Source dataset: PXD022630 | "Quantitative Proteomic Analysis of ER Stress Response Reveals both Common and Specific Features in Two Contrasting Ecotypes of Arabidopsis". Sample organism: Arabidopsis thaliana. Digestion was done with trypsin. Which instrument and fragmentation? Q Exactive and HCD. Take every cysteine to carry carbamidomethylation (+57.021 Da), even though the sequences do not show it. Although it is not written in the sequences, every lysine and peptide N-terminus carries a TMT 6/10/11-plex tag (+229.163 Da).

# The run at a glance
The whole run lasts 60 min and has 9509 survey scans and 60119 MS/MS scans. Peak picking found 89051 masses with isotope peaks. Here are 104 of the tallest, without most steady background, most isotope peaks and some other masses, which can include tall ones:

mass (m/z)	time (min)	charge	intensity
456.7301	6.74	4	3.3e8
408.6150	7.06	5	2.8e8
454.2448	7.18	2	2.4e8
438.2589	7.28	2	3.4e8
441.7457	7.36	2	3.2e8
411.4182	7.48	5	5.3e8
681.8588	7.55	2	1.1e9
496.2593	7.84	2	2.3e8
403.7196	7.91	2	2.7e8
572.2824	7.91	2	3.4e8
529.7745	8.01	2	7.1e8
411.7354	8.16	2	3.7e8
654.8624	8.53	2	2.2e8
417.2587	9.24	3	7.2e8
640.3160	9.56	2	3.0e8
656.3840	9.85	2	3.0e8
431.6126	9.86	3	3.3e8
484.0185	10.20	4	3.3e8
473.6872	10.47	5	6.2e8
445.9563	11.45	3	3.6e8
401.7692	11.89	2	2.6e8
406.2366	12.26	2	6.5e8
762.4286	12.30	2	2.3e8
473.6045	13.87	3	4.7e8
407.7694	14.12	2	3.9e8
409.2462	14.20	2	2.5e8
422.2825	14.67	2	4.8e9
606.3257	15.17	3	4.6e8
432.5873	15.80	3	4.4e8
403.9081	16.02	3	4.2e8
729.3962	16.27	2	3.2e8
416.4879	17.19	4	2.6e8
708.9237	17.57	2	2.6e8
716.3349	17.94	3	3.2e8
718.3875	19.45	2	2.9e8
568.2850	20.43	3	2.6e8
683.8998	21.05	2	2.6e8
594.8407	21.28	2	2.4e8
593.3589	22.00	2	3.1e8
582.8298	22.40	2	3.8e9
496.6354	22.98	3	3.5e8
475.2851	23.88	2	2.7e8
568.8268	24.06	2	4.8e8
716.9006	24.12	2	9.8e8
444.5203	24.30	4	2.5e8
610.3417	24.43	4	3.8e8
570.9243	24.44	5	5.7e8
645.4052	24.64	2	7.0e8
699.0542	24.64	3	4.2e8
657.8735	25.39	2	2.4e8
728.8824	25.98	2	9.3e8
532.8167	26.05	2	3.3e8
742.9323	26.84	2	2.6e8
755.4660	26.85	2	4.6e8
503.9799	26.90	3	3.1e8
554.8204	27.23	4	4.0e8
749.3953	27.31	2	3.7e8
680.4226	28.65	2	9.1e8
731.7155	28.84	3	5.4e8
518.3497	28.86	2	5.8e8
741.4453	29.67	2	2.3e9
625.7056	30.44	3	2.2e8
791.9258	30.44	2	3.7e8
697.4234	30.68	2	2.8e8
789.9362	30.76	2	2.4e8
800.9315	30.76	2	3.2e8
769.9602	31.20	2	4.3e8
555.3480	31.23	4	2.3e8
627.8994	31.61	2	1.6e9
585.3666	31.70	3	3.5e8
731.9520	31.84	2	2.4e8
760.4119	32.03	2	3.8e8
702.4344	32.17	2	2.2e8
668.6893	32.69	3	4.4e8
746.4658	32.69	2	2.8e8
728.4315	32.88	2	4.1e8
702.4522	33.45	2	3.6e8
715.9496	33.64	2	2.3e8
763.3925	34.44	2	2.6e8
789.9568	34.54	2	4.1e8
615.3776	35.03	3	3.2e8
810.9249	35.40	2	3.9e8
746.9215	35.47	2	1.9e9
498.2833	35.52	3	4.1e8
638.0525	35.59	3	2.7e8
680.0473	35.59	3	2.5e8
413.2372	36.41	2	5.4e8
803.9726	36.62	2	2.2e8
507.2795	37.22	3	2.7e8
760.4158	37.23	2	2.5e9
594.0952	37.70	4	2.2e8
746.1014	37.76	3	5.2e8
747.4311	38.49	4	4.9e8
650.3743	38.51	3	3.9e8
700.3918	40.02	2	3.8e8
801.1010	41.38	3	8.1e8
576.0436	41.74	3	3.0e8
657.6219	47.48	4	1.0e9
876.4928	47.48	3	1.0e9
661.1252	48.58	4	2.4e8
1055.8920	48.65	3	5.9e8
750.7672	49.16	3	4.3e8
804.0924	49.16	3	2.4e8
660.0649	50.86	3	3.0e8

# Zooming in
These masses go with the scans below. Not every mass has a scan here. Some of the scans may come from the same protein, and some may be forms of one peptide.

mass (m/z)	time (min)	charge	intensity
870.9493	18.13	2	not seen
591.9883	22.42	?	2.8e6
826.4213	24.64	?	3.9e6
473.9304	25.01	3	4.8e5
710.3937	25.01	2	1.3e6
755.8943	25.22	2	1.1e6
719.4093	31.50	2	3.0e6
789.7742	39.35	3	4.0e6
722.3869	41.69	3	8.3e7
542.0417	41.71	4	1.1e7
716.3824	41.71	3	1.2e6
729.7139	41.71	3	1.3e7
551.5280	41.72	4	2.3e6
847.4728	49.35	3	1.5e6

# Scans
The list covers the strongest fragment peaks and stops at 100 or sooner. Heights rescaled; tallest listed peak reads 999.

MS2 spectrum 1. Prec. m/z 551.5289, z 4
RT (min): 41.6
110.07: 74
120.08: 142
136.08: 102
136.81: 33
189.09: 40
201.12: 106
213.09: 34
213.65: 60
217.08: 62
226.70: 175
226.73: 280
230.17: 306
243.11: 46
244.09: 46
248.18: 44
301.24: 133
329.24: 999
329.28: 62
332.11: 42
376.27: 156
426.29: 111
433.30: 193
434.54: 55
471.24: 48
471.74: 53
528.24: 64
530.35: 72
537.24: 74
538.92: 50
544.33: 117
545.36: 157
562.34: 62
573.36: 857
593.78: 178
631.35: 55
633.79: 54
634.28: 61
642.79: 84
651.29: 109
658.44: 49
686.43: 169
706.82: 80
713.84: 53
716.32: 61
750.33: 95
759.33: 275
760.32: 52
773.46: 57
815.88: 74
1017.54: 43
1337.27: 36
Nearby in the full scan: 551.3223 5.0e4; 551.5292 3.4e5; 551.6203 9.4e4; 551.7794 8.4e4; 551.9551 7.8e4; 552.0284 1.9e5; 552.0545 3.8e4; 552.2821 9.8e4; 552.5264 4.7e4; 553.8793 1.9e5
Best hit: VPFISEDIALECEGK plus a calcium ion in place of two protons (+37.947 Da), site not determined
Estimated probability: 90%
Also possible: none in contention
Protein: Photosystem I reaction center subunit N, chloroplastic (PSAN, P49107)
Fragment matches:
120.08,imm F
189.09,internal-SE-CO
201.12,internal-IS
217.08,internal-SE
230.17,tag ion
301.24,a1
329.24,b1
332.11,internal-SED
376.27,y1
426.29,b2
433.30,y2
528.24,y7-H2O++
537.24,y7++
544.33,y3-H2O
545.36,a3
562.34,y3
573.36,b3
593.78,y8++
642.79,y9-NH3++
651.29,y9++
658.44,a4
686.43,b4
706.82,y10-H2O++
750.33,y11-H2O++
759.33,y11++
773.46,b5
815.88,y12++
1017.54,b7

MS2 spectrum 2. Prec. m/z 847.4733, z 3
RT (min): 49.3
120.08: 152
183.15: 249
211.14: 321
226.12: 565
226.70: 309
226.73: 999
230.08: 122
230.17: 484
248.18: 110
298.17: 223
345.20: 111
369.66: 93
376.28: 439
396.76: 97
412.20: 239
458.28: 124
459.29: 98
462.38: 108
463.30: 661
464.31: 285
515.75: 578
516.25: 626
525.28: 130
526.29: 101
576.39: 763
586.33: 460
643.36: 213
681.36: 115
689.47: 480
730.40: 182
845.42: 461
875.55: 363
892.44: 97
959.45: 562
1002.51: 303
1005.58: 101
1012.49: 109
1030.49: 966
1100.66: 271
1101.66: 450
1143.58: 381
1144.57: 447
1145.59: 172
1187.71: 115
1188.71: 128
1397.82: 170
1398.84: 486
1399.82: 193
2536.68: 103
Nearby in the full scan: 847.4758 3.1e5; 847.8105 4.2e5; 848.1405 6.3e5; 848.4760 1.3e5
Best hit: unidentified

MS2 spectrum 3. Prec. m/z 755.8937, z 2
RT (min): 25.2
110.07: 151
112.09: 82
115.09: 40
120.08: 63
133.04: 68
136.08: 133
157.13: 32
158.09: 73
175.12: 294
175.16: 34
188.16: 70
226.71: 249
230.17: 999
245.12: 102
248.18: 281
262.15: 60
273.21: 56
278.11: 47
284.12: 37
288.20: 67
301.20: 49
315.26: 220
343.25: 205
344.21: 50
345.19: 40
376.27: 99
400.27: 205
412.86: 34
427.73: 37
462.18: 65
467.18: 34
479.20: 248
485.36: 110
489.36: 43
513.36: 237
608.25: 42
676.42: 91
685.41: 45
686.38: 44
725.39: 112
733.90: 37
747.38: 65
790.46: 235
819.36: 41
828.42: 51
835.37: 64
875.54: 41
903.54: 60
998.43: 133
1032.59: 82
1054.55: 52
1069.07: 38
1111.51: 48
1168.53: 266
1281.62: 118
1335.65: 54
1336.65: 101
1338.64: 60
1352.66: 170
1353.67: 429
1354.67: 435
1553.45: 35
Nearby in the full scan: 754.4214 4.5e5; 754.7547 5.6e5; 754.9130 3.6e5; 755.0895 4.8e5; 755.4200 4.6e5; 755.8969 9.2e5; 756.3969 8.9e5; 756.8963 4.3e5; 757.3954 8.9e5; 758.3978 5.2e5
Best hit: IGIYNIEGCSR
Estimated probability: 99%
Also possible: none in contention
Protein: Protein transport protein SEC31 homolog B (SEC31B, Q8L611)
Fragment matches:
112.09,imm R-NH3
133.04,imm C(cam)
136.08,imm Y
158.09,y1-NH3
175.12,y1
230.17,tag ion
245.12,y2-NH3
262.15,y2
278.11,internal-YN
315.26,a1
343.25,b1
400.27,b2
462.18,y4-NH3
479.20,y4
485.36,a3
513.36,b3
608.25,y5
676.42,b4
747.38,p-NH3++
790.46,b5
835.37,y7
875.54,a6
903.54,b6
998.43,y8
1032.59,b7
1111.51,y9
1168.53,y10

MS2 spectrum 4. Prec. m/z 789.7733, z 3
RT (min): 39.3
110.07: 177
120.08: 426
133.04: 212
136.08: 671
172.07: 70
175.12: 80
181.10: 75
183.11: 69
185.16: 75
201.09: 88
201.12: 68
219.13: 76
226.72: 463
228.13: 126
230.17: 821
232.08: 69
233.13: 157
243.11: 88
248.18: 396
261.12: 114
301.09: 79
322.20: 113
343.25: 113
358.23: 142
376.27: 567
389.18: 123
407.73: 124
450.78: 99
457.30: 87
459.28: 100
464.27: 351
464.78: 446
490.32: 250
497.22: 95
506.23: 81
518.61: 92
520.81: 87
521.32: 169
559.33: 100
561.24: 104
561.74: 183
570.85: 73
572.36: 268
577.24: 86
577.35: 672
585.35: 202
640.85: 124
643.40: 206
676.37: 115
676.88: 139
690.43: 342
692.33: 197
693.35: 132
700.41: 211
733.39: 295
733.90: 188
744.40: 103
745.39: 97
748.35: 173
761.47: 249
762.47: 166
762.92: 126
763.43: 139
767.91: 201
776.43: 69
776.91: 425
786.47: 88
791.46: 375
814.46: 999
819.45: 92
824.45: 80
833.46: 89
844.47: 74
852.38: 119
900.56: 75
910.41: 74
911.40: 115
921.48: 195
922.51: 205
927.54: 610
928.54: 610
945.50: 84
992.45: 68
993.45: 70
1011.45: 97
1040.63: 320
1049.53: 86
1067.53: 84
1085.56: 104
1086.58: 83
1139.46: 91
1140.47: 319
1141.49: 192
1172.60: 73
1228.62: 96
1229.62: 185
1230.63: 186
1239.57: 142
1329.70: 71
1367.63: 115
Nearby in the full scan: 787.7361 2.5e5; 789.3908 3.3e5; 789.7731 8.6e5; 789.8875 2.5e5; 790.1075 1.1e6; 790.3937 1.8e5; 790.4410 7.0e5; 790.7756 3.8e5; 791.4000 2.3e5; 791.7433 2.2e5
Best hit: QTIAGNILVGSYCALSNK
Estimated probability: 99%
Also possible: none in contention
Protein: Eukaryotic translation initiation factor 6-2 (EIF6-2, Q9M060)
Fragment matches:
133.04,imm C(cam)
136.08,imm Y
230.17,tag ion
243.11,internal-AGN
358.23,b1
376.27,y1
459.28,b2
490.32,y2
559.33,y3-H2O
572.36,b3
577.35,y3
643.40,b4
690.43,y4
700.41,b5
761.47,y5
762.47,y5 13C
786.47,a6
814.46,b6
921.48,y6
927.54,b7
928.54,b7 13C
1040.63,b8
1067.53,y7-NH3
1228.62,y9

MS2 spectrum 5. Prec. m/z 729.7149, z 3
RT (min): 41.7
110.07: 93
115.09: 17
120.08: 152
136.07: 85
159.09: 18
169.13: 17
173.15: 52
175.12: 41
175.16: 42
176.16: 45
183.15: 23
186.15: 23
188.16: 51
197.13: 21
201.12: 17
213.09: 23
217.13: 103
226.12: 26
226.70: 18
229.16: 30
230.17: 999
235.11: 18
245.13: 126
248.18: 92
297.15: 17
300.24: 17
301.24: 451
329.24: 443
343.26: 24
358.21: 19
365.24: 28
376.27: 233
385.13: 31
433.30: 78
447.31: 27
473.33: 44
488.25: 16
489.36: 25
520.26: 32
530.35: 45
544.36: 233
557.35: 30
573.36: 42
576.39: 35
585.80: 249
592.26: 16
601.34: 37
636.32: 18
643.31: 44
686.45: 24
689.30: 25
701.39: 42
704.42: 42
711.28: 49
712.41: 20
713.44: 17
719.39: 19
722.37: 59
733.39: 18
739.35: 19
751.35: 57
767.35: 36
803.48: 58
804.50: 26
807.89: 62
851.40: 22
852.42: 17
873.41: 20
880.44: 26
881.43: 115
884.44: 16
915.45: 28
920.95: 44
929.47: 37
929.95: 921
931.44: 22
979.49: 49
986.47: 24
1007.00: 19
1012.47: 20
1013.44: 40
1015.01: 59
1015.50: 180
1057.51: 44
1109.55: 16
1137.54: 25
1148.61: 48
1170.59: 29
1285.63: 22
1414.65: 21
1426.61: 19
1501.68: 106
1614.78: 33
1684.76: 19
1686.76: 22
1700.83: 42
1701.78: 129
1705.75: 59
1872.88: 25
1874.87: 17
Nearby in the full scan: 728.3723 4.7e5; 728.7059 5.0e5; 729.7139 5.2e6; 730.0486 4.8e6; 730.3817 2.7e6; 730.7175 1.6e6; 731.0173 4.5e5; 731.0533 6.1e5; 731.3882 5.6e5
Best hit: unassigned

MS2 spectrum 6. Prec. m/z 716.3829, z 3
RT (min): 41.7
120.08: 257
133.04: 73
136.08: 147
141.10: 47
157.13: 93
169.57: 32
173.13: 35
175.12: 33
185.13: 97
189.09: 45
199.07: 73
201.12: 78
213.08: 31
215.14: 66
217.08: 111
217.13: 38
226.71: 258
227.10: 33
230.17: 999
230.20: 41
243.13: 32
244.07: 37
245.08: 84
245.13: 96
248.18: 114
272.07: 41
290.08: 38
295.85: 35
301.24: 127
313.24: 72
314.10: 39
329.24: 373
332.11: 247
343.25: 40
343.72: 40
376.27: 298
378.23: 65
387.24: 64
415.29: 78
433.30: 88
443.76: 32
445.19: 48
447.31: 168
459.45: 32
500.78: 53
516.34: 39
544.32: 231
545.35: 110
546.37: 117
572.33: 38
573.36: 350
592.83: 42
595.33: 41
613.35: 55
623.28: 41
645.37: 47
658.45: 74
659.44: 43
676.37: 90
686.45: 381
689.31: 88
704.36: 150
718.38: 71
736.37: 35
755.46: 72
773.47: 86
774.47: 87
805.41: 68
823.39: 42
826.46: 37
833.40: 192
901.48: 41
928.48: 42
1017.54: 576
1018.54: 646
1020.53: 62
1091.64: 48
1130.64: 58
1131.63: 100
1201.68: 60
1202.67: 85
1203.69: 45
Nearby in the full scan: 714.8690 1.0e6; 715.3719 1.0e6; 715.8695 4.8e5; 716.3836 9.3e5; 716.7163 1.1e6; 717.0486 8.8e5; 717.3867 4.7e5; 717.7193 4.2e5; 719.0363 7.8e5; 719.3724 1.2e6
Relative to scan 1, this peptide measures about 55.96 Da lighter. Shared peaks include scan 1's b1, b3, b4, b5, b7, y1 and y2.
Best hit: VPFISEDIALECE(-h2o)GK
Estimated probability: 90%
Also possible: none in contention
Protein: Photosystem I reaction center subunit N, chloroplastic (PSAN, P49107)
Fragment matches:
120.08,imm F
133.04,imm C(cam)
230.17,tag ion
301.24,a1
314.10,internal-SED-H2O
329.24,b1
332.11,internal-SED
376.27,y1
415.29,y2-H2O
433.30,y2
445.19,internal-ISED
544.32,y3
573.36,b3
658.45,a4
659.44,a4 13C
686.45,b4
689.31,internal-PFISED
704.36,y4
755.46,b5-H2O
773.47,b5
833.40,y5
928.48,y6-H2O
1017.54,b7
1018.54,b7 13C
1130.64,b8
1201.68,b9
1202.67,b9 13C

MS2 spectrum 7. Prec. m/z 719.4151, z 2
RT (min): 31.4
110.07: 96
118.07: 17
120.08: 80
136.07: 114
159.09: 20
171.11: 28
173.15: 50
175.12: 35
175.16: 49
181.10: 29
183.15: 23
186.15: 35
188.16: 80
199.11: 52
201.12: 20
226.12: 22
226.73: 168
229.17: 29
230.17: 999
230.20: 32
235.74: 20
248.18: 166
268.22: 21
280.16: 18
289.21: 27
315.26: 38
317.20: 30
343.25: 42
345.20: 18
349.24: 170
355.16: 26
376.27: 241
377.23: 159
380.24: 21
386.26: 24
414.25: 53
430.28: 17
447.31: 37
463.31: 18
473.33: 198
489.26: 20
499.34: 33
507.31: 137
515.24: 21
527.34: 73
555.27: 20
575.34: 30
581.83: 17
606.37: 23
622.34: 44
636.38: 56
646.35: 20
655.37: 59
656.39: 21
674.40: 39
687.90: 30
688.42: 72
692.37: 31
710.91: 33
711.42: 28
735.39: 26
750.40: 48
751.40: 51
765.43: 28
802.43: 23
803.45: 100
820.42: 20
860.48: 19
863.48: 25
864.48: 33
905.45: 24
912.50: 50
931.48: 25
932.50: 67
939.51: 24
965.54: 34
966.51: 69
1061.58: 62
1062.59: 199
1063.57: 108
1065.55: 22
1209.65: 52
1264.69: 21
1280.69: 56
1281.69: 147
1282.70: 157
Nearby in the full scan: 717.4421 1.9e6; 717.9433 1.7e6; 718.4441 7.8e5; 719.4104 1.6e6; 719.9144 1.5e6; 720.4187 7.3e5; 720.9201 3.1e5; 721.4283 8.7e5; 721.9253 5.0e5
Best hit: FPTIQDMK
Estimated probability: 90%
Also possible: none in contention
Protein: Protein LUTEIN DEFICIENT 5, chloroplastic (CYP97A3, Q93VK5)
Fragment matches:
120.08,imm F
230.17,tag ion
349.24,a1
376.27,y1
377.23,b1
507.31,y2
555.27,internal-PTIQD
575.34,b3
622.34,y3
688.42,b4
710.91,p-NH3++
711.42,p-NH3++ 13C
750.40,y4
863.48,y5
1061.58,y7

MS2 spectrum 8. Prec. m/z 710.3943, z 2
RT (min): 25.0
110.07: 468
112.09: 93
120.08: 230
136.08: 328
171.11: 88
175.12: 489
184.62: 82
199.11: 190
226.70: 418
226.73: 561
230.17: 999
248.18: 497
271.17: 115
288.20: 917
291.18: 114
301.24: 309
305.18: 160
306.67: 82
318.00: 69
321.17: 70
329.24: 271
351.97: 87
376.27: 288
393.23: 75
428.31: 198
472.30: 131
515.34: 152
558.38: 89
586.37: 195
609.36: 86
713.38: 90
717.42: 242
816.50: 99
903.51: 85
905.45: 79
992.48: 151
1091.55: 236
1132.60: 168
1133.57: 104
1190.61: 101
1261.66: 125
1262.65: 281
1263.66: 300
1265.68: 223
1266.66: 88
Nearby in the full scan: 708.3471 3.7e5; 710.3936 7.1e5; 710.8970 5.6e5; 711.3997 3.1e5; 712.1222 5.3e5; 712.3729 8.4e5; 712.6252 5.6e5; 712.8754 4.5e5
Best hit: VVSAMVSNDLR
Estimated probability: 99%
Also possible: none in contention
Protein: a variant or close relative of Protein transport protein SEC31 homolog B (SEC31B, Q8L611)
Fragment matches:
112.09,imm R-NH3
175.12,y1
230.17,tag ion
271.17,y2-NH3
288.20,y2
301.24,a1
329.24,b1
428.31,b2
515.34,b3
558.38,a4
586.37,b4
717.42,b5
816.50,b6
903.51,b7
905.45,y8
992.48,y9
1091.55,y10
1132.60,b9

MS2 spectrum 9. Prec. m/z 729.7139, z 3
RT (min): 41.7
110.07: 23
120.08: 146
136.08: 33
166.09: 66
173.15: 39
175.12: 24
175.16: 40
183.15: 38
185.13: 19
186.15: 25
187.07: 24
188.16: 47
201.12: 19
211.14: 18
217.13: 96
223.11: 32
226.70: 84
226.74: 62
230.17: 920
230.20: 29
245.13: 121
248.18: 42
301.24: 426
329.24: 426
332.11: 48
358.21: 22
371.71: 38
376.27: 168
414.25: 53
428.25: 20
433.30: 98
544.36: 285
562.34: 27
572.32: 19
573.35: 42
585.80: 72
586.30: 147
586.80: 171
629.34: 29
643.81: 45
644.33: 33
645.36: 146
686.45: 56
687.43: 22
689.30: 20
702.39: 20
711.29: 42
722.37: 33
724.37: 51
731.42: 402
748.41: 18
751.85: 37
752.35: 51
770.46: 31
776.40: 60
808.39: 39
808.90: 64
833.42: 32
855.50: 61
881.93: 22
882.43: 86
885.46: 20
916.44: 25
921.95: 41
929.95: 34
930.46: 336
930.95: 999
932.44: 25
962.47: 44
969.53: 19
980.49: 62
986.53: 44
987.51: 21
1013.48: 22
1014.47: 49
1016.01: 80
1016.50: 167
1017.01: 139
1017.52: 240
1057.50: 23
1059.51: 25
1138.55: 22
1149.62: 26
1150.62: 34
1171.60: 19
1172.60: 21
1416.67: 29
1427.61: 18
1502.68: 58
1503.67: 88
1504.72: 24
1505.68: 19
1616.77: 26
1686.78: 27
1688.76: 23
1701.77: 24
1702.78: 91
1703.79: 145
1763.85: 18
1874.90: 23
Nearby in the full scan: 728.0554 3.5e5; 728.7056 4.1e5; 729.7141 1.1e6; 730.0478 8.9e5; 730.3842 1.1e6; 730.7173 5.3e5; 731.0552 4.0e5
Compared with scan 1, this peptide measures about 15.97 Da lighter. Shared peaks include that scan's b1, b3, b4, b7, y1, y2 and y3. Moved by the same mass, divided by the ion's charge: that scan's y8++ to 585.80.
Best hit: VPFISEDIALECEGK and a sodium ion in place of a proton (+21.982 Da), position not fixed by the fragments
Estimated probability: 90%
Also possible: none in contention
Protein: Photosystem I reaction center subunit N, chloroplastic (PSAN, P49107)
Fragment matches:
120.08,imm F
230.17,tag ion
301.24,a1
329.24,b1
332.11,internal-SED
358.21,internal-PFI
376.27,y1
433.30,y2
562.34,y3
573.35,b3
585.80,y8++
686.45,b4
689.30,internal-PFISED
722.37,y4
929.95,y14++
1017.52,b7
1057.50,y7

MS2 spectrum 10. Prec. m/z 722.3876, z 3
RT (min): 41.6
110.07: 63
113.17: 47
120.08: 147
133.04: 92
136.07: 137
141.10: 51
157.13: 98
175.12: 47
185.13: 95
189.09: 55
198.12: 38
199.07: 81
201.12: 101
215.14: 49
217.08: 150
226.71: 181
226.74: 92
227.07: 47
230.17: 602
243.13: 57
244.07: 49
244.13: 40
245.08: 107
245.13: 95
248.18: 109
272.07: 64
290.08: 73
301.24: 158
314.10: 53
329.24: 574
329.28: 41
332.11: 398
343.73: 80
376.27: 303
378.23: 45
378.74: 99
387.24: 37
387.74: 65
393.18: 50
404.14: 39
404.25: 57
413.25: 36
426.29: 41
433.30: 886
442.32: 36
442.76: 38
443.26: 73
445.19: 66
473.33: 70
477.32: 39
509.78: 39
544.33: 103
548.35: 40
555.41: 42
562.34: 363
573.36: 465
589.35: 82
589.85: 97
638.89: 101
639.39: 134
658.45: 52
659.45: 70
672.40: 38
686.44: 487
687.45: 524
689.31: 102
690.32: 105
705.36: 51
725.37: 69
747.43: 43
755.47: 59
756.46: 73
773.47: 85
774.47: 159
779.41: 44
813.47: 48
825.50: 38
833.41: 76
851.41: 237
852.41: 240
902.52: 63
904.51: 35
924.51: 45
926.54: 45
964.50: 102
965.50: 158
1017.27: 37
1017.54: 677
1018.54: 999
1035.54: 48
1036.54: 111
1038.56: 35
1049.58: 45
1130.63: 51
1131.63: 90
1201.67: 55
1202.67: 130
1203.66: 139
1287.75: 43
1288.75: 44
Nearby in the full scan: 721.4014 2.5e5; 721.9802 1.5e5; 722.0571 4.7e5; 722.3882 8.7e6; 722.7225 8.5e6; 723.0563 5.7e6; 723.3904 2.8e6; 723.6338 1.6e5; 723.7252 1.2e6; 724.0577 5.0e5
Against scan 6, this peptide measures about 18.01 Da heavier. Recurring here: that scan's b3, b4, b5, b7, b8, b9, y1 and y2. Shifted by that mass: that scan's y3 to 562.34, y5 to 851.41.
Best hit: VPFISEDIALECEGK
Estimated probability: 99%
Also possible: none in contention
Protein: Photosystem I reaction center subunit N, chloroplastic (PSAN, P49107)
Fragment matches:
120.08,imm F
133.04,imm C(cam)
157.13,internal-IA-CO
185.13,internal-IA
189.09,internal-SE-CO
199.07,internal-SE-H2O
201.12,internal-IS
215.14,internal-LE-CO
217.08,internal-SE
227.07,internal-ED-H2O
230.17,tag ion
243.13,internal-LE
245.08,internal-ED
245.13,internal-PF
272.07,internal-EC-H2O
290.08,internal-EC
301.24,a1
314.10,internal-SED-H2O
329.24,b1
332.11,internal-SED
376.27,y1
426.29,b2
433.30,y2
445.19,internal-ISED
544.33,y3-H2O
562.34,y3
573.36,b3
658.45,a4
686.44,b4
689.31,internal-PFISED
755.47,b5-H2O
773.47,b5
833.41,y5-H2O
851.41,y5
852.41,y5 13C
902.52,b6
964.50,y6
1017.54,b7
1035.54,y7
1130.63,b8
1201.67,b9

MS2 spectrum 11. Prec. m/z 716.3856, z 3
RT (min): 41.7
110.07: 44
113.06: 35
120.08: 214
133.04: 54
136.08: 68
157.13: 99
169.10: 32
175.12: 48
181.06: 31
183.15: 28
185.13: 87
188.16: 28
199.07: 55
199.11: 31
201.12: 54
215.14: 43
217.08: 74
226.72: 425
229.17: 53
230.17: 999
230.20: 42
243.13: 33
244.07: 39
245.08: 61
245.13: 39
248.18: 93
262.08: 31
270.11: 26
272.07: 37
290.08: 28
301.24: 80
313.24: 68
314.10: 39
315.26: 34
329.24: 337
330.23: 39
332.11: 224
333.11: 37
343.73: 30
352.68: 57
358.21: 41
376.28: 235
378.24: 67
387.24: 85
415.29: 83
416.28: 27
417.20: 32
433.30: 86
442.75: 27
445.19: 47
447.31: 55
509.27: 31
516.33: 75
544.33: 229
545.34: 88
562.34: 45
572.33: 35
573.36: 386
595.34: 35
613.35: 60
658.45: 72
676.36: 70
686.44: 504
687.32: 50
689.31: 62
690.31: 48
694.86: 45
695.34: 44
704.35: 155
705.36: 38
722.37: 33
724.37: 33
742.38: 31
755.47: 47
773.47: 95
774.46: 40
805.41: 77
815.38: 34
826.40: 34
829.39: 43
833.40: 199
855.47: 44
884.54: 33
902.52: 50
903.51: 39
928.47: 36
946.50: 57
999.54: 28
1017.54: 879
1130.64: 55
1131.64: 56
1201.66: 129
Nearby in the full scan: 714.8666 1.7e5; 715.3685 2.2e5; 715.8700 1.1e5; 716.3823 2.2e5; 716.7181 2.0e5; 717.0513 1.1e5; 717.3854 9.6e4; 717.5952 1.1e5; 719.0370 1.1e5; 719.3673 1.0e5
Same neutral mass and time as scan 6, whose b5, b7, b8, b9, y2, y3, y4 and y5 recur. So it is probably the same peptide, although on its own this scan gives no match.
Best hit: not identified

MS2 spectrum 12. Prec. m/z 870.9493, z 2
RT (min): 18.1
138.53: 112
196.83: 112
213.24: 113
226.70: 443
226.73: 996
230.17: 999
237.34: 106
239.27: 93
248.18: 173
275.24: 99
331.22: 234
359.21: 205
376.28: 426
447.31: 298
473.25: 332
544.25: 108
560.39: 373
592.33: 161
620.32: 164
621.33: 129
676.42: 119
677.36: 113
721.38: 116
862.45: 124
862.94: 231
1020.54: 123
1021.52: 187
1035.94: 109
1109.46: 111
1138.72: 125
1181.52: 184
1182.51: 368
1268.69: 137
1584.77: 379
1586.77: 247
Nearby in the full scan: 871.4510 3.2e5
Best hit: ENFTGCQDLAK
Estimated probability: 99%
Also possible: none in contention
Protein: Photosystem I reaction center subunit N, chloroplastic (PSAN, P49107)
Fragment matches:
230.17,tag ion
331.22,a1
359.21,b1
376.28,y1
447.31,y2
473.25,b2
560.39,y3
592.33,a3
620.32,b3
621.33,b3 13C
721.38,b4
862.45,p-NH3++
862.94,p-NH3++ 13C
1020.54,y7
1181.52,b8
1268.69,y9

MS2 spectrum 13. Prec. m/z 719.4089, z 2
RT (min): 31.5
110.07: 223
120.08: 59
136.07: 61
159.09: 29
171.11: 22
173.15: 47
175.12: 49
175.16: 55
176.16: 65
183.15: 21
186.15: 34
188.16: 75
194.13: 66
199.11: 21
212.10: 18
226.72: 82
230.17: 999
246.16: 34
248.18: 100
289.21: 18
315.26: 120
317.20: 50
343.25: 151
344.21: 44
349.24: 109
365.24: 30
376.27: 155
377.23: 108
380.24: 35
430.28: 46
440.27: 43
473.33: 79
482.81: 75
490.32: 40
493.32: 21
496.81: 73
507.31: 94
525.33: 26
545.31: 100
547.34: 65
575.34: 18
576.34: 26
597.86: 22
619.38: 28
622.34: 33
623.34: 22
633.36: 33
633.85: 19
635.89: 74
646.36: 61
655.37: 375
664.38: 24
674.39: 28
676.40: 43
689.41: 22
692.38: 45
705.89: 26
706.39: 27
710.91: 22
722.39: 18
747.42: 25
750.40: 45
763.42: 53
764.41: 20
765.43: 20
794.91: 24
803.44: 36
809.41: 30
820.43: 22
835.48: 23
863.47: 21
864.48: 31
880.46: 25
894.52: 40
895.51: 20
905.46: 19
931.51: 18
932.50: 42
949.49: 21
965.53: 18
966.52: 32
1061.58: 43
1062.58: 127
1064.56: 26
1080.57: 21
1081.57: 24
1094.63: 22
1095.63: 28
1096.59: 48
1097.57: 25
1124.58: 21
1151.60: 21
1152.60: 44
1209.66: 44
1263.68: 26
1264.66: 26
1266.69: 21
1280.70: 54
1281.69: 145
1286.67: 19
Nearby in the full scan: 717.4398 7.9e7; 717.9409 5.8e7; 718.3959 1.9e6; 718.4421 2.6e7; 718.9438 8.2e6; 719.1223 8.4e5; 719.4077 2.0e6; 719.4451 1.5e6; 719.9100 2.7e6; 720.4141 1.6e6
The same precursor as scan 7 and at about the same time. The peaks in common include that scan's b1, b3, y1, y2, y3, y4, y5 and y7.
Best hit: FPTIQDMK
Estimated probability: 99%
Also possible: none in contention
Protein: Protein LUTEIN DEFICIENT 5, chloroplastic (CYP97A3, Q93VK5)
Fragment matches:
120.08,imm F
230.17,tag ion
349.24,a1
376.27,y1
377.23,b1
507.31,y2
547.34,a3
575.34,b3
622.34,y3
623.34,y3 13C
710.91,p-NH3++
750.40,y4
863.47,y5
931.51,b6
1061.58,y7

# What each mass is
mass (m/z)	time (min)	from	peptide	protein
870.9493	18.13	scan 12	ENFTGCQDLAK	PSAN
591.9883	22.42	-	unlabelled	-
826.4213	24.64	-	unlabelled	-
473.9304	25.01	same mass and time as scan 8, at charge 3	VVSAMVSNDLR	a variant or close relative of SEC31B
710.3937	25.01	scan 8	VVSAMVSNDLR	a variant or close relative of SEC31B
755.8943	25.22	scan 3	IGIYNIEGCSR	SEC31B
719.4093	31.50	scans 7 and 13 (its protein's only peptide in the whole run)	FPTIQDMK	CYP97A3 (rests on one peptide)
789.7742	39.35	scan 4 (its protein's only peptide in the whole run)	QTIAGNILVGSYCALSNK	EIF6-2 (rests on one peptide)
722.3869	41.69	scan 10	VPFISEDIALECEGK	PSAN
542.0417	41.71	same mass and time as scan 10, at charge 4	VPFISEDIALECEGK	PSAN
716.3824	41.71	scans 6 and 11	VPFISEDIALECE(-h2o)GK	PSAN
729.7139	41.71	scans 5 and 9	VPFISEDIALECEGK + a sodium ion in place of a proton (+21.982 Da) (site open)	PSAN
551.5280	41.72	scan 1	VPFISEDIALECEGK and a calcium ion in place of two protons (+37.947 Da), position not fixed by the fragments	PSAN
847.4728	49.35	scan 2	unlabelled	-

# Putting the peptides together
- Scans 1, 6, 9, 10 and 12: 2 peptides of Photosystem I reaction center subunit N, chloroplastic (PSAN, P49107). These scans cover residues 130-140 and 144-158 of its 171 residues.
- Scans 3 and 8: 2 peptides of Protein transport protein SEC31 homolog B (SEC31B, Q8L611) or of its close relatives.